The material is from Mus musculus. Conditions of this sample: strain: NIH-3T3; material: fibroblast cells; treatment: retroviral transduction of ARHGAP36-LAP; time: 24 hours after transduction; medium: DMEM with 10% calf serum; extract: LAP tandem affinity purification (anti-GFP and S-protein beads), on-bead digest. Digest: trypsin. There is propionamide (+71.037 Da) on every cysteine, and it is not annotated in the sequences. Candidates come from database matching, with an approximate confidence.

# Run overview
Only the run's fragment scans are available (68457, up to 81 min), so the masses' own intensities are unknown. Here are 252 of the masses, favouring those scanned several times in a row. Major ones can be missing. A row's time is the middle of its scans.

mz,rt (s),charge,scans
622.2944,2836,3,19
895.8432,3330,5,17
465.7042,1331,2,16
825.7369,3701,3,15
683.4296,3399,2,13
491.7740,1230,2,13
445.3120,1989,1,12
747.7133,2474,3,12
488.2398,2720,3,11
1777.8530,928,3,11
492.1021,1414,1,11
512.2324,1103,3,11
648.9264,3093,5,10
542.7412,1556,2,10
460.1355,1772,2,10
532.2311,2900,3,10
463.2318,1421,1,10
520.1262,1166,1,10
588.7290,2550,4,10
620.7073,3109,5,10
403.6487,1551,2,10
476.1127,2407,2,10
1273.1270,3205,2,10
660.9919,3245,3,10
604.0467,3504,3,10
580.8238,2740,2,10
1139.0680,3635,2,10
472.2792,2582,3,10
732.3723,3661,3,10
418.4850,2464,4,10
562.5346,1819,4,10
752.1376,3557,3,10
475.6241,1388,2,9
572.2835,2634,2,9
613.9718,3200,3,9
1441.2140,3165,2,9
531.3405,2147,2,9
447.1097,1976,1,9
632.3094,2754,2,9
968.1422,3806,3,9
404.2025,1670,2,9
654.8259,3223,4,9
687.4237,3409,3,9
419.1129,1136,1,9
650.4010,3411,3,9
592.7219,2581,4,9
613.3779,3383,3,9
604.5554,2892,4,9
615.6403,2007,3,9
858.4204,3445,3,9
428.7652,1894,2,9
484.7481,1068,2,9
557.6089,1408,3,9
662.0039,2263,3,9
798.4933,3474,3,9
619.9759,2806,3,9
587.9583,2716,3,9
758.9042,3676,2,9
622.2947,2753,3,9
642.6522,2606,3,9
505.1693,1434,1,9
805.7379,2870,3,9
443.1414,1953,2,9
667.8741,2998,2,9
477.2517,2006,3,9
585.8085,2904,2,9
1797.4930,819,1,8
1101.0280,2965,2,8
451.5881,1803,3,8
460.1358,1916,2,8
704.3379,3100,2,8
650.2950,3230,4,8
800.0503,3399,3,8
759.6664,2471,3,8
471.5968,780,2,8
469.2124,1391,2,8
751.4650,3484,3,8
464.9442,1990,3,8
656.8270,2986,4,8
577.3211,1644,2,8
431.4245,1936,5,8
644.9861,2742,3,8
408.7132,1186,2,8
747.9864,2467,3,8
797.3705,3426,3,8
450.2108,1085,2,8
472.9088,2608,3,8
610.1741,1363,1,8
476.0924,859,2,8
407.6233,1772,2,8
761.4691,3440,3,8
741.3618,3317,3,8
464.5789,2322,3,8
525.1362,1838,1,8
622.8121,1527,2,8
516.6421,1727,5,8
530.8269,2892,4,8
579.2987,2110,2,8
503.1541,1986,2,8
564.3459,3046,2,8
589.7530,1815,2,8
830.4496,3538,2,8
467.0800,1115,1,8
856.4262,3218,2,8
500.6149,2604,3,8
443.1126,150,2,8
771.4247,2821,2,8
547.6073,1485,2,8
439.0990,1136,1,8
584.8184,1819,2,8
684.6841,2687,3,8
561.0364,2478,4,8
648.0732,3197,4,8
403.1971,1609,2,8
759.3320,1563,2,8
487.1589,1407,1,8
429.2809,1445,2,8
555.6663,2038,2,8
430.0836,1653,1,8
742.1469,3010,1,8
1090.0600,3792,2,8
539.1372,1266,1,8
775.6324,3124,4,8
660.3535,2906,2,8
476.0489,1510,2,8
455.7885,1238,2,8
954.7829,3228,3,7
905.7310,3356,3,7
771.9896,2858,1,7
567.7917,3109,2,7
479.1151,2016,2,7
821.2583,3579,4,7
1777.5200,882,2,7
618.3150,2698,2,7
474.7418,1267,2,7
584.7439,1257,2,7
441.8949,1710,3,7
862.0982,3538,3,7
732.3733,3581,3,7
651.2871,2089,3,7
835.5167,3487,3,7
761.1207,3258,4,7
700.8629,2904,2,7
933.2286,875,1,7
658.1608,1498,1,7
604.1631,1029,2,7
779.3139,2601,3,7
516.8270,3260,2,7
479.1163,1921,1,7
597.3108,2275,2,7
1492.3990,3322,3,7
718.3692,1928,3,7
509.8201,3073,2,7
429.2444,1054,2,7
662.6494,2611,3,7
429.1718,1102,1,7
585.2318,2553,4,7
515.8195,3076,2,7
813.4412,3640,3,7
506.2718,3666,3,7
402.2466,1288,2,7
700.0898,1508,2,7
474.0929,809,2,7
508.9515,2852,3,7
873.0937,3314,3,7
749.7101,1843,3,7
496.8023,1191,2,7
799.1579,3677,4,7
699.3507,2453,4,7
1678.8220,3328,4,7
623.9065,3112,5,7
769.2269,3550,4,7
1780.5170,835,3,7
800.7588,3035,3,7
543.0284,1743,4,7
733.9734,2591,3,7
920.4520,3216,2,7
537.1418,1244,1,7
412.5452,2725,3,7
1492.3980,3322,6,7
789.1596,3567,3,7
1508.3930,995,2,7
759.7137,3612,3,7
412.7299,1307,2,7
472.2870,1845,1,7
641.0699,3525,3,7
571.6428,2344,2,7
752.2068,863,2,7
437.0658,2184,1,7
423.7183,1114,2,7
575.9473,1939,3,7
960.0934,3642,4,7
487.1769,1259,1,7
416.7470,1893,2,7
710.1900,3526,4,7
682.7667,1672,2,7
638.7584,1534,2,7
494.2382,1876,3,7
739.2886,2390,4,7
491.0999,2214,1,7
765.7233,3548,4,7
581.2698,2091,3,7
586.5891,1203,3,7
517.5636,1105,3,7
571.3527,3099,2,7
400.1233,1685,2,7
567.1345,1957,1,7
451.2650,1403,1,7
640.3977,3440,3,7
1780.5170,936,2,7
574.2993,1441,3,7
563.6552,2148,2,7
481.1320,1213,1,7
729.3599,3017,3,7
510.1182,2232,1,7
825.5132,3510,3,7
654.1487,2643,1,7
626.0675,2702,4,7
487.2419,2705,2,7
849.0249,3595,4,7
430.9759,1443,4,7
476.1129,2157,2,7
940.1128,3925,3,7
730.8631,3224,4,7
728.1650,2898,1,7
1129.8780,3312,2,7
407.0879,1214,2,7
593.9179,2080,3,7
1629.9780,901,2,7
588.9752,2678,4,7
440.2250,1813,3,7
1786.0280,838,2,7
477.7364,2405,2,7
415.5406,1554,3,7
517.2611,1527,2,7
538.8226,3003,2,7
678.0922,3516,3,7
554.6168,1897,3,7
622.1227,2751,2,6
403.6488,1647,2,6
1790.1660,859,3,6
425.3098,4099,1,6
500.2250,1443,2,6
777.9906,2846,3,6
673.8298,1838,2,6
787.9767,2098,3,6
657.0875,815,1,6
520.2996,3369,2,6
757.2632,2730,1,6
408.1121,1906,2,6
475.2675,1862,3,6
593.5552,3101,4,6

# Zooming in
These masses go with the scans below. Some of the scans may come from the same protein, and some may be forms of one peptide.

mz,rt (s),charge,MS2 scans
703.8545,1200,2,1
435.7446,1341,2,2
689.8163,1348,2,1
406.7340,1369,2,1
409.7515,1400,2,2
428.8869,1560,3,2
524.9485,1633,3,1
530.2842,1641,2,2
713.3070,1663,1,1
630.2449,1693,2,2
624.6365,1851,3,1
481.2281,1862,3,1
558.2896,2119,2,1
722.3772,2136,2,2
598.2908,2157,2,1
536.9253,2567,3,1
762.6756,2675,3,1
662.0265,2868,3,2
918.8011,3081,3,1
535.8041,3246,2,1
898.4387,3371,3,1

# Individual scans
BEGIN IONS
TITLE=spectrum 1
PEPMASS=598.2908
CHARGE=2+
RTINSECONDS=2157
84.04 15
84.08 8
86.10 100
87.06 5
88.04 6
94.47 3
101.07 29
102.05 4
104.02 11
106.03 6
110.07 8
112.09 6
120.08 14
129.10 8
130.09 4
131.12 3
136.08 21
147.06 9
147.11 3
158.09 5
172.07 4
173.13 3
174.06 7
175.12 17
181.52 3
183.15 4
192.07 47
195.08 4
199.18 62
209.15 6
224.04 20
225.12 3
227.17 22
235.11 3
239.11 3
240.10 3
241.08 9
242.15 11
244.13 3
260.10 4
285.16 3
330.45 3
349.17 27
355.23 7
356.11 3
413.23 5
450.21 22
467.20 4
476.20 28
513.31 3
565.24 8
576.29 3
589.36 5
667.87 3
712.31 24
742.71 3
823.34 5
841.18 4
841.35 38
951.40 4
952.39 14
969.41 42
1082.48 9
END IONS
Labelled peaks: [(86.10, "imm(L/I)"), (199.18, "a2"), (969.41, "y7"), (841.35, "y6"), (101.07, "imm(Q)"), (476.20, "y7-18^2"), (349.17, "y2"), (712.31, "y5"), (450.21, "y3"), (227.17, "b2"), (175.12, "y1"), (84.04, "imm(E-18)"), (120.08, "imm(F)"), (952.39, "y7-17"), (242.15, "LQ internal"), (1082.48, "y8"), (355.23, "b3"), (88.04, "imm(D)"), (112.09, "imm(R-17)"), (823.34, "y6-18"), (158.09, "y1-17"), (102.05, "imm(E)"), (951.40, "y7-18")]
Possible sequences:
1. ILQEDFTCR (98%)
Source protein: Prolow-density lipoprotein receptor-related protein 1 (Lrp1, Q91ZX7)

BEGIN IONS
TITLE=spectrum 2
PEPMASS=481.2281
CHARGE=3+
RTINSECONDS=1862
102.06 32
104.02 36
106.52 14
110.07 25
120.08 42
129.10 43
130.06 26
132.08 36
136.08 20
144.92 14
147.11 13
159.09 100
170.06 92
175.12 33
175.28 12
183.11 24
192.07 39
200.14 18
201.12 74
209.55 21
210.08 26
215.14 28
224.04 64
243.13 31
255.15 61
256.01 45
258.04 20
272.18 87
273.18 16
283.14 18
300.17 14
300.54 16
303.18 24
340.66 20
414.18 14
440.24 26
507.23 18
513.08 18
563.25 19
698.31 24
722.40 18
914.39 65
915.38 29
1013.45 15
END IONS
Labelled peaks: [(159.09, "imm(W)"), (272.18, "a2"), (914.39, "y7"), (175.12, "y1"), (102.06, "imm(E)"), (440.24, "y3"), (110.07, "imm(H)"), (303.18, "y2"), (698.31, "y5"), (340.66, "y5-18^2"), (507.23, "y8^2"), (300.17, "b2"), (414.18, "y6^2")]
Possible sequences:
1. WLEVSEEEHQR (99%)
Source protein: Ribosome biogenesis protein BOP1 (Bop1, P97452)

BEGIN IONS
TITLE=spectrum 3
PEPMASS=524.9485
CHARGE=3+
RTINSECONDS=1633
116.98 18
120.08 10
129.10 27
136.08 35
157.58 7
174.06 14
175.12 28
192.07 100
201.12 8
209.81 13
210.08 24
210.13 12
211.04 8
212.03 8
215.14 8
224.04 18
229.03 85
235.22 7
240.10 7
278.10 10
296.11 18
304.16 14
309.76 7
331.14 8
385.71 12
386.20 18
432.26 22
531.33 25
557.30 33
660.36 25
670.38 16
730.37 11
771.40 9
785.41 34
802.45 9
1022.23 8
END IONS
Labelled peaks: [(785.41, "b7"), (557.30, "b5"), (175.12, "y1"), (660.36, "y5"), (531.33, "y4"), (432.26, "y3"), (386.20, "y6-17^2"), (670.38, "b6"), (304.16, "y2"), (385.71, "y6-18^2"), (730.37, "y12^2"), (771.40, "y6-17")]
Possible sequences:
1. LRATDLDQEVKER (99%)
Source protein: Cullin-associated NEDD8-dissociated protein 2 (Cand2, Q6ZQ73)

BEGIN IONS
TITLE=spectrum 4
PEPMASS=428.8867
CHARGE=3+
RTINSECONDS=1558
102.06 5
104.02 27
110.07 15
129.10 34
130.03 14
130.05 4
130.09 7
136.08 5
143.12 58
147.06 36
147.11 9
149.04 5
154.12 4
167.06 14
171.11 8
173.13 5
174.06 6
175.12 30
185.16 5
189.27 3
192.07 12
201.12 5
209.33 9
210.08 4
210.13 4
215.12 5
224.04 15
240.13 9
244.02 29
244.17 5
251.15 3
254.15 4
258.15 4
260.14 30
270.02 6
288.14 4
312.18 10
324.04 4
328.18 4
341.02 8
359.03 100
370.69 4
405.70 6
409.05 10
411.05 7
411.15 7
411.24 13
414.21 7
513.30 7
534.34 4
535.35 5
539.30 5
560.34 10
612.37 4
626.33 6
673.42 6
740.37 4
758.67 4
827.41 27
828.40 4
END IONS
Labelled peaks: [(143.12, "a2"), (175.12, "y1"), (827.41, "y7"), (110.07, "imm(H)"), (312.18, "y2"), (171.11, "b2"), (414.21, "y7^2"), (626.33, "y5"), (405.70, "y7-17^2"), (539.30, "y4"), (370.69, "y6^2"), (740.37, "y6")]
Possible sequences:
1. GLCISNSNIHR (99%)
Source protein: Uncharacterized protein KIAA0232 (Kiaa0232, Q80U59)

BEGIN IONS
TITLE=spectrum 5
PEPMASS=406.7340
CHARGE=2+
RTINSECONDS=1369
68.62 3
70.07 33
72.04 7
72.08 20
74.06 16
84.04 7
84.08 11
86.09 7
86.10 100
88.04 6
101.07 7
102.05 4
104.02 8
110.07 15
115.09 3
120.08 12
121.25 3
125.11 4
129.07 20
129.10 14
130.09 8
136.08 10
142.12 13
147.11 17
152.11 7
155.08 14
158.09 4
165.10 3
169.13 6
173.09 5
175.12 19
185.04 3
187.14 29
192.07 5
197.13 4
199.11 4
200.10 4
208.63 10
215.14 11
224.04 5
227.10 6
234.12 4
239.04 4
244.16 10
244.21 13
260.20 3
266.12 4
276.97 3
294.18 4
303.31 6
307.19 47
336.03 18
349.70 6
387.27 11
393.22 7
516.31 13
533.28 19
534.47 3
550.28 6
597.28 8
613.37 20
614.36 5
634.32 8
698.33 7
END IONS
Labelled peaks: [(86.10, "imm(L/I)"), (307.19, "y5^2"), (70.07, "imm(P)"), (72.08, "imm(V)"), (129.07, "b2"), (613.37, "y5"), (175.12, "y1"), (516.31, "y4"), (387.27, "y3"), (101.07, "a2"), (84.04, "imm(E-18)"), (227.10, "PE internal"), (199.11, "PE-28 internal"), (200.10, "b3"), (158.09, "y1-17"), (102.05, "imm(E)")]
Possible sequences:
1. AGAPEVIR (95%)
Source protein: Peroxisome biogenesis factor 10 (Pex10, B1AUE5)

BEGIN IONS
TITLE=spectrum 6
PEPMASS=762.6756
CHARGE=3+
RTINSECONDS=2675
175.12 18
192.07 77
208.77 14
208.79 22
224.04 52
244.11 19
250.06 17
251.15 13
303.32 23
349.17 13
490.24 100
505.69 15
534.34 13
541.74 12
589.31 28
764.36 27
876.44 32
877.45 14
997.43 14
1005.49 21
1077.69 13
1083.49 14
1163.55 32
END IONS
Labelled peaks: [(490.24, "y4"), (876.44, "y7"), (1163.55, "y10"), (589.31, "y5"), (1005.49, "y8"), (244.11, "a2"), (175.12, "y1"), (505.69, "b8^2")]
Possible sequences:
1. CPPNEHSCLGTELCVPMSR (90%)
Source protein: Prolow-density lipoprotein receptor-related protein 1 (Lrp1, Q91ZX7)

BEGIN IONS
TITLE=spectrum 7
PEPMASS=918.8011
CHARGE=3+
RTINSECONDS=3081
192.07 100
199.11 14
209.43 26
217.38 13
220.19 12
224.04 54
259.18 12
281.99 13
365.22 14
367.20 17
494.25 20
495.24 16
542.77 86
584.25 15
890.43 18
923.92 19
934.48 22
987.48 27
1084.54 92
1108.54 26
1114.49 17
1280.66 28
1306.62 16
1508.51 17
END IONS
Labelled peaks: [(1084.54, "y10"), (542.77, "y10^2"), (1280.66, "y12"), (987.48, "y9"), (1108.54, "b11"), (934.48, "b10"), (494.25, "y9^2"), (890.43, "y8"), (367.20, "PTPA internal"), (1306.62, "b13"), (199.11, "PT internal")]
Possible sequences:
1. VPPLQSSGPACPTPAPVPPPEAPSSFR (60%)
Source protein: Proline-, glutamic acid- and leucine-rich protein 1 (Pelp1, Q9DBD5), if the peptide is right

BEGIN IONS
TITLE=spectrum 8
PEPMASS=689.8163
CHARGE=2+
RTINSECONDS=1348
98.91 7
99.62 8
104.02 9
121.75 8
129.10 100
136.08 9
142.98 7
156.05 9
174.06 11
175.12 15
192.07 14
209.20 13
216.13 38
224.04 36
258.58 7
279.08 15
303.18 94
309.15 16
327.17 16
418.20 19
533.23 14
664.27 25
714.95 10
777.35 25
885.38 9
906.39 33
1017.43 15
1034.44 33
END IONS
Labelled peaks: [(303.18, "y2"), (216.13, "SK internal"), (906.39, "y7"), (1034.44, "y8"), (664.27, "y5"), (777.35, "y6"), (418.20, "y3"), (327.17, "b3-18"), (1017.43, "y8-17"), (175.12, "y1"), (533.23, "y4")]
Possible sequences:
1. (+42.01)-SSKQEIMDDQR (98%)
Source protein: ESF1 homolog (Esf1, Q3V1V3)

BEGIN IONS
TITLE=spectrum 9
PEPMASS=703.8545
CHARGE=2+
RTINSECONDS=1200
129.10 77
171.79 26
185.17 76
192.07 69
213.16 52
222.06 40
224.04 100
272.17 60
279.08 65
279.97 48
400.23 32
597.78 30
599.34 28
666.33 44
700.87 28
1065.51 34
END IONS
Labelled peaks: [(185.17, "a2"), (272.17, "y2"), (213.16, "b2"), (666.33, "y5"), (1065.51, "y9"), (400.23, "y3"), (597.78, "y10^2")]
Possible sequences:
1. VLEENGVEHQPR (90%)
Source protein: Oxysterol-binding protein-related protein 3 (Osbpl3, Q9DBS9)

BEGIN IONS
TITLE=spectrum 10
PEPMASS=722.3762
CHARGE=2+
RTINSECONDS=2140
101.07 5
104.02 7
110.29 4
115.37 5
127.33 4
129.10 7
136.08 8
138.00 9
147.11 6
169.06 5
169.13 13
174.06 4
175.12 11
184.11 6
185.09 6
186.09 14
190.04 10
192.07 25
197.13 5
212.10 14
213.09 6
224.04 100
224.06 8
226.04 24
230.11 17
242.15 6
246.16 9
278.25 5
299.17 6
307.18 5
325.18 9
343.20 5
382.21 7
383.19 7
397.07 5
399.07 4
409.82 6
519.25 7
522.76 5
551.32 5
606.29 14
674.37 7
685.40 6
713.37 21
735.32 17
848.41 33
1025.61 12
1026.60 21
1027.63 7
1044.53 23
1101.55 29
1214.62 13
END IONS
Labelled peaks: [(848.41, "y8"), (1101.55, "y11"), (1044.53, "y10"), (713.37, "p-18^2"), (230.11, "b2"), (735.32, "y7"), (212.10, "b2-18"), (606.29, "y6"), (169.13, "PV-28 internal"), (1214.62, "y12"), (175.12, "y1"), (325.18, "b3-18"), (246.16, "y2"), (383.19, "b4-17"), (519.25, "y5"), (382.21, "b4-18"), (213.09, "b2-17"), (522.76, "y10^2"), (101.07, "a1"), (197.13, "PV internal"), (343.20, "b3")]
Possible sequences:
1. QTLGPVLESSGEAR (99%)
Source protein: Oxysterol-binding protein-related protein 3 (Osbpl3, Q9DBS9)

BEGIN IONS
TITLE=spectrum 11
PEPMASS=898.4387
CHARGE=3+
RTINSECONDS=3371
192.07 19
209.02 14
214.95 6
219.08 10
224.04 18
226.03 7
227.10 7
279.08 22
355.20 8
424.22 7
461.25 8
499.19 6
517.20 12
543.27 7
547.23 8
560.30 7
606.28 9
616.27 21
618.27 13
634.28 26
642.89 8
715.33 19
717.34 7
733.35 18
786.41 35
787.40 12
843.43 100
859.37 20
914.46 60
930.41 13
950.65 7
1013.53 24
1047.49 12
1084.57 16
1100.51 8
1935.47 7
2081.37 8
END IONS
Labelled peaks: [(843.43, "y8"), (914.46, "y9"), (786.41, "y7"), (634.28, "b7"), (1013.53, "y10"), (616.27, "b7-18"), (715.33, "b8-18"), (733.35, "b8"), (1084.57, "y11"), (517.20, "b6-18"), (219.08, "b2"), (547.23, "PGGGFM internal"), (461.25, "y4"), (227.10, "PE internal")]
Possible sequences:
1. SMATSGVVPGGGFMASATAVAGPEVQTGR (90%)
Source protein: EGF-containing fibulin-like extracellular matrix protein 1 (Efemp1, Q8BPB5)

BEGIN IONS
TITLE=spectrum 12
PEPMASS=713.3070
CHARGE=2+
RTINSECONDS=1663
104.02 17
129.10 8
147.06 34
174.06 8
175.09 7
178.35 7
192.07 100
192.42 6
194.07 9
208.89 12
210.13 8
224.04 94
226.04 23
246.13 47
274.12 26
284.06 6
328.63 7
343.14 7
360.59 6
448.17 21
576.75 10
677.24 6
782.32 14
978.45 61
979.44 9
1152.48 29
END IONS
Labelled peaks: [(978.45, "y8"), (246.13, "a2"), (147.06, "a1"), (274.12, "b2"), (448.17, "b3"), (782.32, "y6"), (576.75, "y9^2")]
Possible sequences:
1. CVCPVSNTMCR (90%)
Source protein: EGF-containing fibulin-like extracellular matrix protein 1 (Efemp1, Q8BPB5)

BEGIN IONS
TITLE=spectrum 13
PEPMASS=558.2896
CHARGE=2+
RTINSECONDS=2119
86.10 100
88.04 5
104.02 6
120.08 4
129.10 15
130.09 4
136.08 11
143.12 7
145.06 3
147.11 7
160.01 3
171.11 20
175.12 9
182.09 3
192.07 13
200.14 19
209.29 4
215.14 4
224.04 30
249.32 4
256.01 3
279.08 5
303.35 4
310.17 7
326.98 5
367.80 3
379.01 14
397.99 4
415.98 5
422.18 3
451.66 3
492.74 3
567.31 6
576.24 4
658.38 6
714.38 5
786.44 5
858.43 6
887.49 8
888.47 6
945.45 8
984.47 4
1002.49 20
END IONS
Labelled peaks: [(86.10, "imm(L/I)"), (1002.49, "y10"), (171.11, "b2"), (129.10, "y1-18"), (136.08, "imm(Y)"), (945.45, "y9"), (143.12, "a2"), (147.11, "y1"), (310.17, "y2"), (567.31, "y5"), (858.43, "y8"), (714.38, "y6"), (130.09, "y1-17"), (120.08, "imm(F)"), (984.47, "y10-18"), (145.06, "GS internal"), (492.74, "y10-18^2")]
Possible sequences:
1. IGSGSFGTVYK (99%)
Source protein: RAF proto-oncogene serine/threonine-protein kinase (Raf1, Q99N57) (or a close relative)

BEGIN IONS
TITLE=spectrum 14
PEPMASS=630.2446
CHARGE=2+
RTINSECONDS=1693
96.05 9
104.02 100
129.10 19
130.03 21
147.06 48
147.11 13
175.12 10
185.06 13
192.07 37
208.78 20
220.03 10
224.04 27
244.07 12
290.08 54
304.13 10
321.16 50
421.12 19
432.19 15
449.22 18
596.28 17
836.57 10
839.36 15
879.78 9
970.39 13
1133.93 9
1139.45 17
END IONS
Labelled peaks: [(290.08, "b2"), (321.16, "y2"), (147.06, "a1"), (129.10, "y1-18"), (421.12, "b3"), (449.22, "y3"), (596.28, "y4"), (432.19, "y3-17"), (839.36, "y6"), (147.11, "y1"), (304.13, "y2-17")]
Possible sequences:
1. CDMDQFQCK (99%)
Source protein: Prolow-density lipoprotein receptor-related protein 1 (Lrp1, Q91ZX7)

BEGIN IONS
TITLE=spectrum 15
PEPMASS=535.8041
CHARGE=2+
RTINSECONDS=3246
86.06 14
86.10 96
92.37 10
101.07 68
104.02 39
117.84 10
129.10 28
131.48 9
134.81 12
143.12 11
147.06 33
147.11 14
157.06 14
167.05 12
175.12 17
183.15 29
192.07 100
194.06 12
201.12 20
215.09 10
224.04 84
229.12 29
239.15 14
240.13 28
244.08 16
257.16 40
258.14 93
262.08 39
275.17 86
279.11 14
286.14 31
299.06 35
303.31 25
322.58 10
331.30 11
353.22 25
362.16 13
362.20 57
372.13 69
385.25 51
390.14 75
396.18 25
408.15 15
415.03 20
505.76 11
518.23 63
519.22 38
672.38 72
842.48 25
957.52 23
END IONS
Labelled peaks: [(86.10, "imm(L/I)"), (258.14, "a3"), (672.38, "y5"), (385.25, "y3"), (286.14, "b3"), (229.12, "b2"), (957.52, "y8"), (201.12, "a2"), (175.12, "y1")]
Possible sequences:
1. LDGLCIPLR (99%)
Source protein: Prolow-density lipoprotein receptor-related protein 1 (Lrp1, Q91ZX7)

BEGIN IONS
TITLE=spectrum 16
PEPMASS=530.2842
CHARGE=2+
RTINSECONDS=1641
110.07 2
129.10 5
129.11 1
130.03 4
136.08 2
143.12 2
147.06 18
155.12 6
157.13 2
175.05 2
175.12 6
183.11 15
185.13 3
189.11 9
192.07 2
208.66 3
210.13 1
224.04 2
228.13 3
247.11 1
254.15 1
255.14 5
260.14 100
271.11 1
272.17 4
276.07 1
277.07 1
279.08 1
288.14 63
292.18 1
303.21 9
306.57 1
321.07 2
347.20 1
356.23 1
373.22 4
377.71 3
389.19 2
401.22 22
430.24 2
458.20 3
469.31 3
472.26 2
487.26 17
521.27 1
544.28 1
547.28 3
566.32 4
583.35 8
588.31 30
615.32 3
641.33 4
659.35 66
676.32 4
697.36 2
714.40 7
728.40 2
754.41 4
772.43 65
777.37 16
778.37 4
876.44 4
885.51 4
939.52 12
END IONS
Labelled peaks: [(260.14, "a2"), (659.35, "y7"), (772.43, "y8"), (288.14, "b2"), (588.31, "y6"), (401.22, "b3"), (147.06, "a1"), (487.26, "y5"), (175.12, "y1"), (255.14, "y2-17"), (272.17, "y2"), (641.33, "y7-18"), (885.51, "y9"), (754.41, "y8-18"), (377.71, "y8-18^2"), (185.13, "IA internal"), (430.24, "y4"), (157.13, "IA-28 internal"), (472.26, "b4"), (521.27, "p-18^2")]
Possible sequences:
1. CLIATGGTPR (99%)
Source protein: Apoptosis-inducing factor 1, mitochondrial (Aifm1, Q9Z0X1)
Probably co-isolated: KGVAINMVTEEDKR, charge 3, m/z 530.61; its peaks: y2 303.21, b5 469.31, y4 547.28, b6 583.35, y5 676.32, b7 714.40, y6 777.37, y7 876.44

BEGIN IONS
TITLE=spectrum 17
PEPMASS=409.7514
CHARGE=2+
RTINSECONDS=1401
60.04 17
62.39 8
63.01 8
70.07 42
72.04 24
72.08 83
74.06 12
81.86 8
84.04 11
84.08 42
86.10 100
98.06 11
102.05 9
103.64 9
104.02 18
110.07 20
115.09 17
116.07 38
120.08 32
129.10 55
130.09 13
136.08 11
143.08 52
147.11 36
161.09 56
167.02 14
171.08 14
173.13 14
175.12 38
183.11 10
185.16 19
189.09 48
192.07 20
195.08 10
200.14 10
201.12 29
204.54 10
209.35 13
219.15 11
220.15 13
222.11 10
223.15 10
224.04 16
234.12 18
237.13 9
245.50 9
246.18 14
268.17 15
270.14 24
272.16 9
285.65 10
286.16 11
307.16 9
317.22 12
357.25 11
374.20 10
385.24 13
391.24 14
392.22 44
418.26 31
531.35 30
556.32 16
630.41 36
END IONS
Labelled peaks: [(86.10, "imm(L/I)"), (72.08, "imm(V)"), (161.09, "a2"), (129.10, "y1-18"), (189.09, "b2"), (84.08, "imm(K-17)"), (147.11, "y1"), (630.41, "y6"), (418.26, "y4"), (531.35, "y5"), (201.12, "y4-17^2"), (270.14, "b3-18"), (60.04, "a1"), (171.08, "b2-18"), (246.18, "y2"), (130.09, "y1-17"), (385.24, "VITA internal"), (317.22, "y3"), (74.06, "imm(T)")]
Possible sequences:
1. STVITAVK (99%)
Source protein: Cullin-associated NEDD8-dissociated protein 2 (Cand2, Q6ZQ73)

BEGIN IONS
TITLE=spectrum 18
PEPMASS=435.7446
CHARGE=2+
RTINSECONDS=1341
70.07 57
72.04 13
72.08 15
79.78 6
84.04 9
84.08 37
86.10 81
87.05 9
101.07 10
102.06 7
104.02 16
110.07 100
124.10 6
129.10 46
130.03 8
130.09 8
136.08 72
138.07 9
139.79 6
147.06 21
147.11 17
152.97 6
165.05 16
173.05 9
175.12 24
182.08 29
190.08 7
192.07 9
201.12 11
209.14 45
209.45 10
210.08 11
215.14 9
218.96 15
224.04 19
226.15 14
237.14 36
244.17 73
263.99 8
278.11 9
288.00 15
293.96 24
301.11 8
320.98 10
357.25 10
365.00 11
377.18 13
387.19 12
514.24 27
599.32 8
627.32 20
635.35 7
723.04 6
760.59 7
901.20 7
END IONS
Labelled peaks: [(110.07, "imm(H)"), (86.10, "imm(L/I)"), (244.17, "y2"), (136.08, "imm(Y)"), (70.07, "imm(P)"), (129.10, "y1-18"), (209.14, "a2"), (84.08, "imm(K-17)"), (237.14, "b2"), (514.24, "b4"), (627.32, "b5"), (147.11, "y1"), (72.08, "imm(V)"), (226.15, "y2-18"), (377.18, "VYN internal"), (357.25, "y3"), (278.11, "YN internal"), (87.05, "imm(N)"), (130.09, "y1-17")]
Possible sequences:
1. HVYNLPK (98%)
Source protein: Transmembrane protein 209 (Tmem209, Q8BRG8)

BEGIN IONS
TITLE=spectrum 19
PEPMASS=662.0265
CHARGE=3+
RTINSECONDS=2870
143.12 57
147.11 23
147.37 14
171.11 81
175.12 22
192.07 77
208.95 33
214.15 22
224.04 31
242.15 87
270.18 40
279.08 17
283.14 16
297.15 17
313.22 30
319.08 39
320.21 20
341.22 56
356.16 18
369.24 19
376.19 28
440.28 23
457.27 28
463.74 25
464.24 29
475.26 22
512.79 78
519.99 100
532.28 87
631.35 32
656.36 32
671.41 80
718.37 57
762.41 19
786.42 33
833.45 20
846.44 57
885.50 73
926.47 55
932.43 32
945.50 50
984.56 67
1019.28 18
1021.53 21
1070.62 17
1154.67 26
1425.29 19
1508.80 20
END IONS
Labelled peaks: [(532.28, "y6"), (718.37, "y8"), (846.44, "y9"), (341.22, "IVQ internal"), (926.47, "b9"), (945.50, "y10"), (656.36, "p-17^3"), (631.35, "y7"), (464.24, "y10-18^2"), (376.19, "y4"), (463.74, "b9^2"), (175.12, "y1"), (475.26, "y5"), (1021.53, "b10-18"), (283.14, "PNA internal")]
Possible sequences:
1. EGVKVMPNAIVQSVGVSGGR (90%)
Source protein: Apoptosis-inducing factor 1, mitochondrial (Aifm1, Q9Z0X1)

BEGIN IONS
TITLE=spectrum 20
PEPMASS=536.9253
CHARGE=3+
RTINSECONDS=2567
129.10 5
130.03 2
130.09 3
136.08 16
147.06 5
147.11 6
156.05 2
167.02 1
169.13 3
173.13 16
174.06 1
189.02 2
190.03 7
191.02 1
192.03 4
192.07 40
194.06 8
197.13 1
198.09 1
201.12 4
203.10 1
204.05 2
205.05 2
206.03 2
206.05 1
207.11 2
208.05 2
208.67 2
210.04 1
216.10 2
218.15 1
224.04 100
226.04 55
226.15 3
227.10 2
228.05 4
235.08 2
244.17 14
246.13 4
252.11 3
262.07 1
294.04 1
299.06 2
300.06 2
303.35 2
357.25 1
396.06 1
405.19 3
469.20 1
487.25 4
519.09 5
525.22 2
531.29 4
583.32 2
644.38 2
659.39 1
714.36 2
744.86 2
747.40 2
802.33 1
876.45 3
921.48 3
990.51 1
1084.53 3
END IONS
Labelled peaks: [(136.08, "imm(Y)"), (244.17, "y2"), (147.11, "y1"), (129.10, "y1-18"), (147.06, "a1"), (246.13, "a2"), (531.29, "y4"), (226.15, "y2-18"), (1084.53, "y9"), (921.48, "y8"), (130.09, "y1-17"), (644.38, "y5"), (525.22, "b4"), (802.33, "b7"), (357.25, "y3")]
Possible sequences:
1. CVNHYGGYLCLPK (99%)
Source protein: EGF-containing fibulin-like extracellular matrix protein 1 (Efemp1, Q8BPB5)

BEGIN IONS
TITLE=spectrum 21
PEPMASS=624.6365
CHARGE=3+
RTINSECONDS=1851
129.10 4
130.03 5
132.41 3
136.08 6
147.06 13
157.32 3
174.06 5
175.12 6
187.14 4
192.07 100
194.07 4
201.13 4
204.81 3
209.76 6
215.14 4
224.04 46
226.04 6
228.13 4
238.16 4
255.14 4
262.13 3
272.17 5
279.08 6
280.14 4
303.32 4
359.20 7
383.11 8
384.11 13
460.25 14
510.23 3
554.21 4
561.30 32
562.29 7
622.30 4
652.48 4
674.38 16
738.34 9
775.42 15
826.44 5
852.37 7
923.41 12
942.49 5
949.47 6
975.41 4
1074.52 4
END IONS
Labelled peaks: [(561.30, "y5"), (674.38, "y6"), (775.42, "y7"), (460.25, "y4"), (923.41, "b9"), (738.34, "b7"), (852.37, "b8"), (359.20, "y3"), (175.12, "y1"), (949.47, "y8"), (272.17, "y2"), (280.14, "b3"), (255.14, "y2-17"), (510.23, "b5"), (262.13, "b3-18")]
Possible sequences:
1. AAHTEDINACTLTTSPR (99%)
Source protein: RAF proto-oncogene serine/threonine-protein kinase (Raf1, Q99N57)

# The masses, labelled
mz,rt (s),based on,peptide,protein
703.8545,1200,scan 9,VLEENGVEHQPR,Osbpl3
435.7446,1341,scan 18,HVYNLPK,Tmem209
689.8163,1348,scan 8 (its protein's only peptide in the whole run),(+42.01)-SSKQEIMDDQR,Esf1 (rests on one peptide)
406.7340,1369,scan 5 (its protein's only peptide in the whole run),AGAPEVIR,Pex10 (rests on one peptide)
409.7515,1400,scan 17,STVITAVK,Cand2
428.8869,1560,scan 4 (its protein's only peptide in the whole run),GLCISNSNIHR,Kiaa0232 (rests on one peptide)
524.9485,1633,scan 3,LRATDLDQEVKER,Cand2
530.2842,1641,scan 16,CLIATGGTPR,Aifm1
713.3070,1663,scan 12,CVCPVSNTMCR,Efemp1
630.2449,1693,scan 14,CDMDQFQCK,Lrp1
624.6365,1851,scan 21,AAHTEDINACTLTTSPR,Raf1
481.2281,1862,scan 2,WLEVSEEEHQR,Bop1
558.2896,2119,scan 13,IGSGSFGTVYK,Raf1 (or a close relative)
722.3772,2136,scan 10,QTLGPVLESSGEAR,Osbpl3
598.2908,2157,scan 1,ILQEDFTCR,Lrp1
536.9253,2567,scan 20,CVNHYGGYLCLPK,Efemp1
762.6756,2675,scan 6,CPPNEHSCLGTELCVPMSR,Lrp1
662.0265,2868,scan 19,EGVKVMPNAIVQSVGVSGGR,Aifm1
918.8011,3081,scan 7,VPPLQSSGPACPTPAPVPPPEAPSSFR (uncertain),"Pelp1, if the peptide is right"
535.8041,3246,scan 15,LDGLCIPLR,Lrp1
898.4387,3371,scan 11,SMATSGVVPGGGFMASATAVAGPEVQTGR,Efemp1

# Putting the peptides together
- Scans 1, 6, 14 and 15: 4 peptides of Prolow-density lipoprotein receptor-related protein 1 (Lrp1, Q91ZX7). These scans cover residues 73-91, 1072-1080, 2511-2519 and 3614-3622 of its 4545 residues.
- Scans 3 and 17: 2 peptides of Cullin-associated NEDD8-dissociated protein 2 (Cand2, Q6ZQ73). These scans cover residues 577-589 and 987-994 of its 1235 residues.
- Scans 9 and 10: 2 peptides of Oxysterol-binding protein-related protein 3 (Osbpl3, Q9DBS9). These scans cover residues 464-477 and 810-821 of its 855 residues.
- Scans 11, 12 and 20: 3 peptides of EGF-containing fibulin-like extracellular matrix protein 1 (Efemp1, Q8BPB5). These scans cover residues 61-73, 106-134 and 377-387 of its 493 residues.
- Scans 13 and 21: 2 peptides of RAF proto-oncogene serine/threonine-protein kinase (Raf1, Q99N57). These scans cover residues 355-365 and 628-644 of its 648 residues. 1 of the peptides could also come from a close relative.
- Scans 16 and 19: 2 peptides of Apoptosis-inducing factor 1, mitochondrial (Aifm1, Q9Z0X1). These scans cover residues 255-264 and 358-377 of its 612 residues.